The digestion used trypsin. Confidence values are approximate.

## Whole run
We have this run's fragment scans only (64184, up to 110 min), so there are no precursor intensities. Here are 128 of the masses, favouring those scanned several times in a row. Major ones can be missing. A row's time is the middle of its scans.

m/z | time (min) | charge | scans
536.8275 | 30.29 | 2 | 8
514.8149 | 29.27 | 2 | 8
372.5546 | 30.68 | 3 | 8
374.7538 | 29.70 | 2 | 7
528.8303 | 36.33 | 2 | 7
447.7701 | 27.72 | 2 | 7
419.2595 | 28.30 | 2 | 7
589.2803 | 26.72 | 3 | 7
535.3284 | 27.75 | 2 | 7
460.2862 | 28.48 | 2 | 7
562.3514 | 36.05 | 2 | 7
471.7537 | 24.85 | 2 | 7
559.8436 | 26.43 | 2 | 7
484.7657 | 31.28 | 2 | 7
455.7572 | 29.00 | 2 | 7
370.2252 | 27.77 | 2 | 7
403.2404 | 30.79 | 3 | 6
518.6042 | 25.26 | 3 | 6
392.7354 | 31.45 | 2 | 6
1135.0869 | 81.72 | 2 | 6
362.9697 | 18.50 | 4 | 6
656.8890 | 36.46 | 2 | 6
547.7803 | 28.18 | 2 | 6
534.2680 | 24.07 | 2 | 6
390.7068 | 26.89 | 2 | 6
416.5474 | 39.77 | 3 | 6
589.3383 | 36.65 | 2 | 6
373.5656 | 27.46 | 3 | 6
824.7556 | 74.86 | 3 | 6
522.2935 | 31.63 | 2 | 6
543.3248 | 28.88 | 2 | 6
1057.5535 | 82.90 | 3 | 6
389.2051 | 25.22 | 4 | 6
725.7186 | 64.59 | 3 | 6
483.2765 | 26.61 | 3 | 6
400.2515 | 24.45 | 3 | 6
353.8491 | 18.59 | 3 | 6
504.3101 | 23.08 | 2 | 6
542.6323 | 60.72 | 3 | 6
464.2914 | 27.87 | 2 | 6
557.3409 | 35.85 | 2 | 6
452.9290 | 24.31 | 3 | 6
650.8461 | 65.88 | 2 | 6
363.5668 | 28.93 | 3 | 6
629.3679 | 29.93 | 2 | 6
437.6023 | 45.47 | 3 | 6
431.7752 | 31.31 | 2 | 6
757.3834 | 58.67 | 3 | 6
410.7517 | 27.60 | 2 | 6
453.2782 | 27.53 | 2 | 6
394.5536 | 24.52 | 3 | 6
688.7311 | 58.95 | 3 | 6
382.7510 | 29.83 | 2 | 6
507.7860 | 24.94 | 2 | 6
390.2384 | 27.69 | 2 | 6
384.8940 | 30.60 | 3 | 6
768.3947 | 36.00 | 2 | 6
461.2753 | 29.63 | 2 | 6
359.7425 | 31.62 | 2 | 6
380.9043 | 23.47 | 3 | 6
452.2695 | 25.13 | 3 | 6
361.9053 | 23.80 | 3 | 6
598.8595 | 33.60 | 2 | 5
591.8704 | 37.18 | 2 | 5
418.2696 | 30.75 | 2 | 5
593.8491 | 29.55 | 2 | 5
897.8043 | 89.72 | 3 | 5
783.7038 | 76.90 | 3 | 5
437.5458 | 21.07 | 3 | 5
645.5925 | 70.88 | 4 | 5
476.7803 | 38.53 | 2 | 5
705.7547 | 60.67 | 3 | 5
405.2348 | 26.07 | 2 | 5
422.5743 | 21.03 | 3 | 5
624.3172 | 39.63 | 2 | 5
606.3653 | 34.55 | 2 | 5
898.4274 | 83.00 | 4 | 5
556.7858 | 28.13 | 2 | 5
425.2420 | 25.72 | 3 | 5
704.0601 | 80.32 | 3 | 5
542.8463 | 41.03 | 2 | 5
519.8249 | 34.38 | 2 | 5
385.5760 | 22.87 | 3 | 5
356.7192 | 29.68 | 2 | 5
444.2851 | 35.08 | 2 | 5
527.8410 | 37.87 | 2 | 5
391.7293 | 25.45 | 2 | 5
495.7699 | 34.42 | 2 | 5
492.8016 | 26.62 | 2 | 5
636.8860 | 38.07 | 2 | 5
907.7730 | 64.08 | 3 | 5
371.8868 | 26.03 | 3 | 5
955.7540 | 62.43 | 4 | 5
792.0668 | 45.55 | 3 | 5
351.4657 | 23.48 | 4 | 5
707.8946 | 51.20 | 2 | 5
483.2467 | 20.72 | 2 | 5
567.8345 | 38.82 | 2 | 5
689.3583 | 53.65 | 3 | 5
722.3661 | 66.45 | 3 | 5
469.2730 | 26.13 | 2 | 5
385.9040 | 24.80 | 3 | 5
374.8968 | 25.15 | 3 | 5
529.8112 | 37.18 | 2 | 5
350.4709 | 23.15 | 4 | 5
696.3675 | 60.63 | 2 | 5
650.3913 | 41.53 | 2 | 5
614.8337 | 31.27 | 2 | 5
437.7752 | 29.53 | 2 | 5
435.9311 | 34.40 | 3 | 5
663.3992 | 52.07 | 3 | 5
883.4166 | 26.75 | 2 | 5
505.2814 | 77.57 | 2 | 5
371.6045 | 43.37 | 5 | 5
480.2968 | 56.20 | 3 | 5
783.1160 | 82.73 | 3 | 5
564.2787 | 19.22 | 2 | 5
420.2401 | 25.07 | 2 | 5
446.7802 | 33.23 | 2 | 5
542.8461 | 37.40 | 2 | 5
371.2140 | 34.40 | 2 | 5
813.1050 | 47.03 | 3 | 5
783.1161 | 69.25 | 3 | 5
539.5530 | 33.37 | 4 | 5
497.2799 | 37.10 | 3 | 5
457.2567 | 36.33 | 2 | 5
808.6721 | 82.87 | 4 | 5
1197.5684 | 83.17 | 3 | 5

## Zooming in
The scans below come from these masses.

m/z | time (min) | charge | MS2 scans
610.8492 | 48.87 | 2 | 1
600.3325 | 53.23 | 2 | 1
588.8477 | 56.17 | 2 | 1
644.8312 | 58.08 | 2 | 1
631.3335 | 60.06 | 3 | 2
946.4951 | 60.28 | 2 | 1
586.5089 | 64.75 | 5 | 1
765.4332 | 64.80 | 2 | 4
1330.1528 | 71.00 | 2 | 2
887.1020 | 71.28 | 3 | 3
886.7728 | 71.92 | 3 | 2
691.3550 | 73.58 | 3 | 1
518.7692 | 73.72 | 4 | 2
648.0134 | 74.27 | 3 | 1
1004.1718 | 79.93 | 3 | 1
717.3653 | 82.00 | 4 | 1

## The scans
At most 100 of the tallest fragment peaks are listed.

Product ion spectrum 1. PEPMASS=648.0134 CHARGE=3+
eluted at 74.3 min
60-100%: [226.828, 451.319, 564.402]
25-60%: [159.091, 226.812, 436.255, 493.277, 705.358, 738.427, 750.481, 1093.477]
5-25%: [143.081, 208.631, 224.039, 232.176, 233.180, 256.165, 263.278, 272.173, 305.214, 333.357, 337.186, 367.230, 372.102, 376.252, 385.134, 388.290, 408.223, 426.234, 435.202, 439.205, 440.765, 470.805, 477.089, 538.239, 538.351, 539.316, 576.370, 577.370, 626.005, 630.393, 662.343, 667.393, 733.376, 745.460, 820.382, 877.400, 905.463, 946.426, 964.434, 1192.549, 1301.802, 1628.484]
Best hit: [TMTpro]-MGPDN[Deamidated]GSEVWLK[TMTpro]
How sure: 99%
Peak annotations: 451.319 y1+; 564.402 y2+; 750.481 y3+; 436.255 b1+; 493.277 b2+; 705.358 b4+; 820.382 b5+; 877.400 b6+; 964.434 b7+; 1093.477 b8+; 1192.549 b9+; 367.230 y3-NH3++; 946.426 b7-H2O+; 385.134 int GPDN[Deamidated]; 159.091 Imm-W; 305.214 intact tag

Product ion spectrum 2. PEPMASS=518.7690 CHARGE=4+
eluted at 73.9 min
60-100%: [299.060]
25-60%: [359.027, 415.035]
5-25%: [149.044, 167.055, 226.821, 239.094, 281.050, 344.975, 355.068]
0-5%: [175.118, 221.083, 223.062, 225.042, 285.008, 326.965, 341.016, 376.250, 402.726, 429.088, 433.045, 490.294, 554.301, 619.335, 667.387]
Best hit: [TMTpro]-ANELMEEFHIEHLR
How sure: 90%
Peak annotations: 175.118 y1+; 554.301 y4+; 667.387 y5+; 402.726 y6++; 376.250 b1+; 490.294 b2+; 619.335 b3+

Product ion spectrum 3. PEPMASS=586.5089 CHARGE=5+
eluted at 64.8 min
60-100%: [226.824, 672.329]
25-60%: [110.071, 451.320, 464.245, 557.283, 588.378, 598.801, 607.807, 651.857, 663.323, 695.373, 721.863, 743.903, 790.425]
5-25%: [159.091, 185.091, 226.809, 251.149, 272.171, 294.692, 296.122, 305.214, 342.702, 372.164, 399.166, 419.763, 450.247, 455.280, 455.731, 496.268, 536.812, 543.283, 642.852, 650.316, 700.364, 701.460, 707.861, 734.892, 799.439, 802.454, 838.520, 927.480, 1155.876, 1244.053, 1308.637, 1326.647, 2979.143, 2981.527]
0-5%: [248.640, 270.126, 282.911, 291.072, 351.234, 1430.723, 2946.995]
Best hit: [TMTpro]-EEINHWTEVPSETYAHLHK[TMTpro]
How sure: 99%
Peak annotations: 451.320 y1+; 588.378 y2+; 294.692 y2++; 701.460 y3+; 351.234 y3++; 838.520 y4+; 419.763 y4++; 455.280 y5++; 536.812 y6++; 651.857 y8++; 695.373 y9++; 743.903 y10++; 496.268 y10+++; 790.425 b4+; 927.480 b5+; 464.245 b5++; 557.283 b6++; 607.807 b7++; 672.329 b8++; 721.863 b9++; 642.852 y8-H2O++; 734.892 y10-H2O++; 455.731 b5-NH3++; 598.801 b7-H2O++; 663.323 b8-H2O++; 185.091 int PS; 251.149 int HL; 372.164 int YAH; 110.071 Imm-H; 159.091 Imm-W; 305.214 intact tag

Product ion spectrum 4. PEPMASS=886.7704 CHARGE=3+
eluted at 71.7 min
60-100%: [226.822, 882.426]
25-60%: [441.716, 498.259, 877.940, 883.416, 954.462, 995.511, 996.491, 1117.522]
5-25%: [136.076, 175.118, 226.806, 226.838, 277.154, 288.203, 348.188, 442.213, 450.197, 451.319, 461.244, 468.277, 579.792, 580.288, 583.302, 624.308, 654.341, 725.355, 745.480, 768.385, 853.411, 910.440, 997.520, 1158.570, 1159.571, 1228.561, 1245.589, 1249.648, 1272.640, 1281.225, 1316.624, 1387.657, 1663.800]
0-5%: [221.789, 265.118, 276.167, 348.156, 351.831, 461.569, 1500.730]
Best hit: [TMTpro]-YDANNIYLAAQYTQTYNATR
How sure: 90%
Peak annotations: 175.118 y1+; 276.167 y2+; 461.244 y4+; 624.308 y5+; 725.355 y6+; 853.411 y7+; 954.462 y8+; 1117.522 y9+; 1245.589 y10+; 1316.624 y11+; 1387.657 y12+; 1500.730 y13+; 1663.800 y14+; 468.277 b1+; 583.302 b2+; 654.341 b3+; 768.385 b4+; 882.426 b5+; 995.511 b6+; 1158.570 b7+; 1228.561 y10-NH3+; 265.118 int YT; 277.154 int IY; 348.188 int YLA; 450.197 int TYNA; 136.076 Imm-Y; 1159.571 b7+ isotope

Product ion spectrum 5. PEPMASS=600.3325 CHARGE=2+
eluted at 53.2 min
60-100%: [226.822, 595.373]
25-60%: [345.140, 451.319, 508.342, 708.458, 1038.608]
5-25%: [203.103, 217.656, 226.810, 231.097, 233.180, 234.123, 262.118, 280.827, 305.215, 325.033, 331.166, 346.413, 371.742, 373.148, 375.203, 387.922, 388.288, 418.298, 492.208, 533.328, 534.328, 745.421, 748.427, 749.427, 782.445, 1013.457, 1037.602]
Best hit: TENFLSGK[TMTpro]
How sure: 99%
Peak annotations: 451.319 y1+; 508.342 y2+; 595.373 y3+; 708.458 y4+; 231.097 b2+; 345.140 b3+; 492.208 b4+; 203.103 a2+; 234.123 int NF-CO; 262.118 int NF; 375.203 int NFL; 305.215 intact tag

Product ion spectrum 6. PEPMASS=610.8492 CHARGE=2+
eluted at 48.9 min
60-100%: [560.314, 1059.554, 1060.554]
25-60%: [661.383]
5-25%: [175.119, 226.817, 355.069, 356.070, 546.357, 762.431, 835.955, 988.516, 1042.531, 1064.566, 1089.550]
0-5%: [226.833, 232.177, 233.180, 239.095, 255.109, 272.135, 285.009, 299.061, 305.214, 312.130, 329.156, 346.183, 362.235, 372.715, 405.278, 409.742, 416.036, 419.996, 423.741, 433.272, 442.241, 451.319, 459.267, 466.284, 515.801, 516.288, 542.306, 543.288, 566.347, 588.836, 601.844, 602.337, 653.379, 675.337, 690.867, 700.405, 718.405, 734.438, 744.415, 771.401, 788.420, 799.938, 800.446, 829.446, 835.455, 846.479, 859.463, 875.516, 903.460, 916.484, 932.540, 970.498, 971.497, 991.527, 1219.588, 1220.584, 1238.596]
Best hit: [TMTpro]-GALDTLGNR
How sure: 99%
Peak annotations: 175.119 y1+; 346.183 y3+; 459.267 y4+; 560.314 y5+; 675.337 y6+; 788.420 y7+; 859.463 y8+; 362.235 b1+; 433.272 b2+; 546.357 b3+; 661.383 b4+; 762.431 b5+; 875.516 b6+; 932.540 b7+; 272.135 y2-NH3+; 329.156 y3-NH3+; 442.241 y4-NH3+; 542.306 y5-H2O+; 543.288 y5-NH3+; 771.401 y7-NH3+; 744.415 b5-H2O+; 405.278 a2+; 734.438 a5+; 601.844 precursor-H2O++; 602.337 precursor-NH3++; 305.214 intact tag

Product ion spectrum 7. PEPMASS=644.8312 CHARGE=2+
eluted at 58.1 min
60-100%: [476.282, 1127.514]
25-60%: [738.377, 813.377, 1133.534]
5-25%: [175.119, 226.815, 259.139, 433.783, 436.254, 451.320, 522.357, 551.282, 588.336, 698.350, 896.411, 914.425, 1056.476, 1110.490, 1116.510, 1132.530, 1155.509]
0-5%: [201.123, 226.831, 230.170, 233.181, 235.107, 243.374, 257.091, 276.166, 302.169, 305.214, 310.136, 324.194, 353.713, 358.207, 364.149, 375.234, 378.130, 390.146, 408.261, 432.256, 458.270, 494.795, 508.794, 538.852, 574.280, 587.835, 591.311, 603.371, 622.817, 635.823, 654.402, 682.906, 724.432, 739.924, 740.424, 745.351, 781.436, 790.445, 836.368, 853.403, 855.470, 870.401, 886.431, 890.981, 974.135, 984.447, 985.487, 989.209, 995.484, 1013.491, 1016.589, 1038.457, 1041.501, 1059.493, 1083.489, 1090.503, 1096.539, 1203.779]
Best hit: [TMTpro]-MDFDTVTR
How sure: 99%
Peak annotations: 175.119 y1+; 276.166 y2+; 375.234 y3+; 476.282 y4+; 591.311 y5+; 738.377 y6+; 853.403 y7+; 436.254 b1+; 551.282 b2+; 698.350 b3+; 813.377 b4+; 914.425 b5+; 1013.491 b6+; 259.139 y2-NH3+; 358.207 y3-NH3+; 458.270 y4-H2O+; 574.280 y5-NH3+; 896.411 b5-H2O+; 995.484 b6-H2O+; 1096.539 b7-H2O+; 408.261 a1+; 886.431 a5+; 635.823 precursor-H2O++; 201.123 int TV; 302.169 int TVT; 364.149 int FDT; 378.130 int DFD; 305.214 intact tag

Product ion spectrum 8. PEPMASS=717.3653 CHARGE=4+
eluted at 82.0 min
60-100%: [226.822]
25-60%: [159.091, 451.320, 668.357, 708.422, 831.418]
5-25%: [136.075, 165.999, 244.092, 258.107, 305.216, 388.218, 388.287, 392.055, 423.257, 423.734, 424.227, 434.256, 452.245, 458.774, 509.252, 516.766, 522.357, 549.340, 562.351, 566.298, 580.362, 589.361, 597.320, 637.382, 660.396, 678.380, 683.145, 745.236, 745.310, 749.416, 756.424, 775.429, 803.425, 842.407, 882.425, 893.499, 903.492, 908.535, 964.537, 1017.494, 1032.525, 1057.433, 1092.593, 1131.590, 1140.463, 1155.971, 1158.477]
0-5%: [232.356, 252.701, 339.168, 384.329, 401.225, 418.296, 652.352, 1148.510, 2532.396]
Best hit: unidentified
A peptide near this m/z would explain some peaks: [TMTpro]-NAVADAGEVISLADAK[TMTpro] (3+, m/z 718.07): 451.320 y1+; 522.357 y2+; 589.361 b3+; 637.382 y3+; 660.396 b4+; 708.422 y4+; 775.429 b5+; 903.492 b7+; 908.535 y6+; 1032.525 b8+; 1131.590 b9+

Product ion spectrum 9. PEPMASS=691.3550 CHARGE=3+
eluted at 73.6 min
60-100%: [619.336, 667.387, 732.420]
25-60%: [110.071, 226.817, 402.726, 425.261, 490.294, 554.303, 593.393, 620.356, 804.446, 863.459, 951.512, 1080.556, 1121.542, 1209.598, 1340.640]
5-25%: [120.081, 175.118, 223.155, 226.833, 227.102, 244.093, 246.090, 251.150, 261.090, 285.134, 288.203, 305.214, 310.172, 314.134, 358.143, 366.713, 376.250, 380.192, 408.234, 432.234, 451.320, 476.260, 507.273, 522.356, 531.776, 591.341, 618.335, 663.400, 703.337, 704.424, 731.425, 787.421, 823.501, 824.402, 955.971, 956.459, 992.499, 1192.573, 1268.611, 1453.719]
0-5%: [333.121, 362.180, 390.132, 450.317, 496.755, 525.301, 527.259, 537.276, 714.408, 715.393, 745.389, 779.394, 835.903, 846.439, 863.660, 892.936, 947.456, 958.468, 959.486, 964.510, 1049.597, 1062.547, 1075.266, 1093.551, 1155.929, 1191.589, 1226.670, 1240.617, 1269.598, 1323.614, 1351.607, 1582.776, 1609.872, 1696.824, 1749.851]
Same neutral mass as scan 2, in a different charge state and at about the same time. The peaks in common include that scan's b1+, b2+, b3+, y1+, y4+, y5+ and y6++.
Best hit: [TMTpro]-ANELMEEFHIEHLR
How sure: 99%
Peak annotations: 175.118 y1+; 288.203 y2+; 425.261 y3+; 554.303 y4+; 667.387 y5+; 804.446 y6+; 402.726 y6++; 951.512 y7+; 476.260 y7++; 1080.556 y8+; 1209.598 y9+; 1340.640 y10+; 1453.719 y11+; 1582.776 y12+; 376.250 b1+; 490.294 b2+; 619.336 b3+; 732.420 b4+; 863.459 b5+; 992.499 b6+; 1121.542 b7+; 1268.611 b8+; 703.337 b9++; 824.402 b11++; 892.936 b12++; 408.234 y3-NH3+; 537.276 y4-NH3+; 787.421 y6-NH3+; 1062.547 y8-H2O+; 531.776 y8-H2O++; 1191.589 y9-H2O+; 1192.573 y9-NH3+; 1323.614 y10-NH3+; 714.408 b4-H2O+; 715.393 b4-NH3+; 846.439 b5-NH3+; 591.341 a3+; 704.424 a4+; 964.510 a6+; 1093.551 a7+; 1240.617 a8+; 223.155 int HI-CO; 244.093 int NE; 251.150 int HI; 261.090 int ME; 285.134 int FH; 362.180 int HIE-H2O; 380.192 int HIE; 390.132 int MEE; 527.259 int EFHI; 110.071 Imm-H; 120.081 Imm-F; 305.214 intact tag

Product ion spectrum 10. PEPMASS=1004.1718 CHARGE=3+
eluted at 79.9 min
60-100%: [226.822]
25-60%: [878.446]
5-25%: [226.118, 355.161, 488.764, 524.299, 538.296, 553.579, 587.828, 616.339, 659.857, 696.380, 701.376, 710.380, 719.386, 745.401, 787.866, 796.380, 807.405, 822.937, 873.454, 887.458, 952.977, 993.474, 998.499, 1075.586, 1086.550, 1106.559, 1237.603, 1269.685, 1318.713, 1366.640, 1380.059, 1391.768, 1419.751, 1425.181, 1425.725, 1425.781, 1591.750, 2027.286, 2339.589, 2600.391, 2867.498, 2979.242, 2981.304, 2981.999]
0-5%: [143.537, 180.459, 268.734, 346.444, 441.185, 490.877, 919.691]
Best hit: [TMTpro]-DRDWVVVGSTPQEMLDAGYQQVGR
How sure: 99%
Peak annotations: 807.405 y7+; 878.446 y8+; 993.474 y9+; 1106.559 y10+; 1237.603 y11+; 1366.640 y12+; 1591.750 y14+; 796.380 y14++; 488.764 b5++; 1075.586 b6+; 538.296 b6++; 587.828 b7++; 616.339 b8++; 1318.713 b9+; 659.857 b9++; 1419.751 b10+; 710.380 b10++; 822.937 b12++; 887.458 b13++; 952.977 b14++; 787.866 y14-NH3++; 701.376 b10-H2O++; 1391.768 a10+; 998.499 precursor-NH3+++; 226.118 int PQ; 355.161 int PQE

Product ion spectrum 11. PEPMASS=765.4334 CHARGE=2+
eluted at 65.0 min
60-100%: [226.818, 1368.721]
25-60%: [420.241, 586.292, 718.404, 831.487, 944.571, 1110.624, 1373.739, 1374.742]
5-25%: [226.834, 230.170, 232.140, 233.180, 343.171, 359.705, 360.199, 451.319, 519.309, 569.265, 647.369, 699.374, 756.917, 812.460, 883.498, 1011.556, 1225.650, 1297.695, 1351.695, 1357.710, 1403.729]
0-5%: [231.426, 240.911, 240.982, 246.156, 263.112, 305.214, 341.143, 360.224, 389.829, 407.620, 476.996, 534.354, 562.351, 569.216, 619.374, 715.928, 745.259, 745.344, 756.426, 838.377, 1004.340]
Best hit: [TMTpro]-DVQALLPENAR
How sure: 99%
Peak annotations: 246.156 y2+; 360.199 y3+; 586.292 y5+; 699.374 y6+; 812.460 y7+; 883.498 y8+; 1011.556 y9+; 1110.624 y10+; 420.241 b1+; 519.309 b2+; 647.369 b3+; 718.404 b4+; 831.487 b5+; 944.571 b6+; 343.171 y3-NH3+; 569.265 y5-NH3+; 619.374 a3+; 756.426 precursor-H2O++; 756.917 precursor-NH3++; 341.143 int PEN; 305.214 intact tag

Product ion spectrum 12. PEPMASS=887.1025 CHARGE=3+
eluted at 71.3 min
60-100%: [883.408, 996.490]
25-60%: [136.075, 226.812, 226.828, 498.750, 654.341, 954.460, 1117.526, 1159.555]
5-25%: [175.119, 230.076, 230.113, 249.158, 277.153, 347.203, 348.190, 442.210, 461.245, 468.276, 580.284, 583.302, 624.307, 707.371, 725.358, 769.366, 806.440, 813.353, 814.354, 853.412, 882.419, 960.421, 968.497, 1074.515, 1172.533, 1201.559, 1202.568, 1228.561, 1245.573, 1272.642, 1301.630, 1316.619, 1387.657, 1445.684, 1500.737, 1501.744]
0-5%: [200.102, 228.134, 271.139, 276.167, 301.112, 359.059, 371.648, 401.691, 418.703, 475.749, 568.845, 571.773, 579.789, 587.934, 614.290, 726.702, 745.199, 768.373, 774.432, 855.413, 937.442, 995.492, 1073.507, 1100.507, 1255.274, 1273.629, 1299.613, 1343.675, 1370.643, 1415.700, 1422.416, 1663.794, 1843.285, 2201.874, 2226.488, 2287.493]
Against scan 4, the neutral mass is about 1.00 Da heavier. The peaks in common include that scan's y7+, y8+, y9+, y10+, y11+, y12+, y13+ and y14+. Moved by the same mass: that scan's b4+ to 769.366, b5+ to 883.408, b6+ to 996.490, b7+ to 1159.555.
Best hit: [TMTpro]-YDAN[Deamidated]NIYLAAQYTQTYNATR
How sure: 95%
Peak annotations: 175.119 y1+; 276.167 y2+; 347.203 y3+; 461.245 y4+; 624.307 y5+; 725.358 y6+; 853.412 y7+; 954.460 y8+; 1117.526 y9+; 1245.573 y10+; 1316.619 y11+; 1387.657 y12+; 1500.737 y13+; 1663.794 y14+; 468.276 b1+; 583.302 b2+; 654.341 b3+; 769.366 b4+; 883.408 b5+; 996.490 b6+; 1159.555 b7+; 1272.642 b8+; 1343.675 b9+; 937.442 y8-NH3+; 1228.561 y10-NH3+; 614.290 y10-H2O++; 855.413 a5+; 968.497 a6+; 200.102 int AQ; 228.134 int NI; 230.076 int N[Deamidated]N; 230.113 int TQ; 249.158 int IY-CO; 271.139 int AAQ; 277.153 int IY; 301.112 int AN[Deamidated]N; 348.190 int YLA; 136.075 Imm-Y; 1501.744 y13+ isotope

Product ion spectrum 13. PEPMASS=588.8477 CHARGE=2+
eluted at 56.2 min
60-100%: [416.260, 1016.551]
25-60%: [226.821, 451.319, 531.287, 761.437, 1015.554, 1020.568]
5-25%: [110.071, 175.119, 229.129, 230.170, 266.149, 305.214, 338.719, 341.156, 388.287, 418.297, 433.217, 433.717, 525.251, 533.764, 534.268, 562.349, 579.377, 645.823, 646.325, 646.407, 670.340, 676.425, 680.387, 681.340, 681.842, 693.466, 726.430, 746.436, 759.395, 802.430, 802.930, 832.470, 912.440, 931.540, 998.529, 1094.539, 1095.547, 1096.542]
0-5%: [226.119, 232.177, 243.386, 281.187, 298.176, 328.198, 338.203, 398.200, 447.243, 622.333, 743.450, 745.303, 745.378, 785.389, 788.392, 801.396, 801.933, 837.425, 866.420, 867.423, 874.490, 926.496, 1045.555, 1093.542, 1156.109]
Best hit: [TMTpro]-IIDDAVAR
How sure: 99%
Peak annotations: 175.119 y1+; 416.260 y4+; 531.287 y5+; 266.149 y5++; 759.395 y7+; 418.297 b1+; 646.407 b3+; 761.437 b4+; 832.470 b5+; 931.540 b6+; 229.129 y2-NH3+; 328.198 y3-NH3+; 305.214 intact tag

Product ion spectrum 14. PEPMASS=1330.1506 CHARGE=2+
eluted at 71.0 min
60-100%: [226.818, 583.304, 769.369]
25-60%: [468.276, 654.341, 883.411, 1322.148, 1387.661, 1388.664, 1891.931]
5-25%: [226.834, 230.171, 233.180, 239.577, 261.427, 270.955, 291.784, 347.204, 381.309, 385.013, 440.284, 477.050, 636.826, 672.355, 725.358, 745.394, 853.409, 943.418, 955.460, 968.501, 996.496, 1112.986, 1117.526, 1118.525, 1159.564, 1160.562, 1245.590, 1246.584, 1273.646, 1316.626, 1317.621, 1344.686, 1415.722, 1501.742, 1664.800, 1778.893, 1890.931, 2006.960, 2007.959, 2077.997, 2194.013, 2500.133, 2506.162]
Same neutral mass as scan 12, in a different charge state and at about the same time. Shared peaks include that scan's b7+, y3+, y6+, y7+, y9+, y10+, y11+ and y12+.
Best hit: [TMTpro]-YDAN[Deamidated]NIYLAAQYTQTYNATR
How sure: 99%
Peak annotations: 347.204 y3+; 725.358 y6+; 853.409 y7+; 1117.526 y9+; 1245.590 y10+; 1316.626 y11+; 1387.661 y12+; 1890.931 y16+; 468.276 b1+; 583.304 b2+; 654.341 b3+; 769.369 b4+; 883.411 b5+; 996.496 b6+; 1159.564 b7+; 440.284 a1+; 968.501 a6+; 1246.584 y10+ isotope; 1388.664 y12+ isotope

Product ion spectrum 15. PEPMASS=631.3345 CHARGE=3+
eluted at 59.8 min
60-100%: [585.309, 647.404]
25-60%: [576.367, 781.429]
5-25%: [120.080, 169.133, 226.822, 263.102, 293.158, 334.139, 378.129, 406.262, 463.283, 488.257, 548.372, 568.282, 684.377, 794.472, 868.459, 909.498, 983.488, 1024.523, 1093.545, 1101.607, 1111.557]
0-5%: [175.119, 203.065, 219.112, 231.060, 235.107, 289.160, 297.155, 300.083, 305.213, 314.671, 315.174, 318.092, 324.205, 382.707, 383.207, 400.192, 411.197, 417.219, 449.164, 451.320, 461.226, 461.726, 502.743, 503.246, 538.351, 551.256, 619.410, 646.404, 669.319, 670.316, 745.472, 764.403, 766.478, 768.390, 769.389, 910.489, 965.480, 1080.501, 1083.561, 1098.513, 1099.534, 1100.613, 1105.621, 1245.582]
Best hit: [TMTpro]-TGIAFDDSPVPAQNR
How sure: 99%
Peak annotations: 175.119 y1+; 289.160 y2+; 417.219 y3+; 488.257 y4+; 585.309 y5+; 293.158 y5++; 684.377 y6+; 781.429 y7+; 868.459 y8+; 983.488 y9+; 1098.513 y10+; 1245.582 y11+; 406.262 b1+; 463.283 b2+; 576.367 b3+; 647.404 b4+; 794.472 b5+; 909.498 b6+; 1024.523 b7+; 1111.557 b8+; 400.192 y3-NH3+; 568.282 y5-NH3+; 764.403 y7-NH3+; 382.707 y7-NH3++; 965.480 y9-H2O+; 1080.501 y10-H2O+; 1093.545 b8-H2O+; 548.372 a3+; 619.410 a4+; 766.478 a5+; 1083.561 a8+; 203.065 int DS; 219.112 int AF; 231.060 int DD; 235.107 int FD-CO; 263.102 int FD; 297.155 int PAQ; 300.083 int DDS-H2O; 318.092 int DDS; 334.139 int AFD; 378.129 int FDD; 411.197 int PAQN; 449.164 int AFDD; 120.080 Imm-F; 305.213 intact tag

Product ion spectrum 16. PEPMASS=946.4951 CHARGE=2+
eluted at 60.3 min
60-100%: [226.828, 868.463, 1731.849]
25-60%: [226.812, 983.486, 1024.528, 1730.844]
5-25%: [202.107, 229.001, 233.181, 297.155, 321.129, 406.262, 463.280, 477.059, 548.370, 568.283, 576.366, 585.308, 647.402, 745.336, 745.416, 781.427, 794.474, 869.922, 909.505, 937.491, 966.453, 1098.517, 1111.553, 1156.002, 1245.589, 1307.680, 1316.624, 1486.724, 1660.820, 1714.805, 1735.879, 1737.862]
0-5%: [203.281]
The same neutral mass as scan 15, at another charge and at about the same time. Recurring here: that scan's b7+, b8+, y5+, y7+, y8+, y9+, y10+ and y11+.
Best hit: [TMTpro]-TGIAFDDSPVPAQNR
How sure: 99%
Peak annotations: 585.308 y5+; 781.427 y7+; 868.463 y8+; 983.486 y9+; 1098.517 y10+; 1245.589 y11+; 1316.624 y12+; 1486.724 y14+; 406.262 b1+; 463.280 b2+; 576.366 b3+; 647.402 b4+; 794.474 b5+; 909.505 b6+; 1024.528 b7+; 1111.553 b8+; 1307.680 b10+; 568.283 y5-NH3+; 966.453 y9-NH3+; 548.370 a3+; 937.491 precursor-H2O++; 297.155 int PAQ

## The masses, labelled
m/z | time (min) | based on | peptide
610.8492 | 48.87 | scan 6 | [TMTpro]-GALDTLGNR
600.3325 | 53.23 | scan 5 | TENFLSGK[TMTpro]
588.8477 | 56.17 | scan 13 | [TMTpro]-IIDDAVAR
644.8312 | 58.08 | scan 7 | [TMTpro]-MDFDTVTR
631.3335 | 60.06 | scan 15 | [TMTpro]-TGIAFDDSPVPAQNR
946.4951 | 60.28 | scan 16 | [TMTpro]-TGIAFDDSPVPAQNR
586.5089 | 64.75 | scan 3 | [TMTpro]-EEINHWTEVPSETYAHLHK[TMTpro]
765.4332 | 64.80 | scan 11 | [TMTpro]-DVQALLPENAR
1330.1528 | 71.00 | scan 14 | [TMTpro]-YDAN[Deamidated]NIYLAAQYTQTYNATR
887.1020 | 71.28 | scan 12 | [TMTpro]-YDAN[Deamidated]NIYLAAQYTQTYNATR
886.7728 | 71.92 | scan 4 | [TMTpro]-YDANNIYLAAQYTQTYNATR
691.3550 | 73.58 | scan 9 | [TMTpro]-ANELMEEFHIEHLR
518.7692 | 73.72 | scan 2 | [TMTpro]-ANELMEEFHIEHLR
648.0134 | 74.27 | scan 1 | [TMTpro]-MGPDN[Deamidated]GSEVWLK[TMTpro]
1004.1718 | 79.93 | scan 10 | [TMTpro]-DRDWVVVGSTPQEMLDAGYQQVGR
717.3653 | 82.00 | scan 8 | unassigned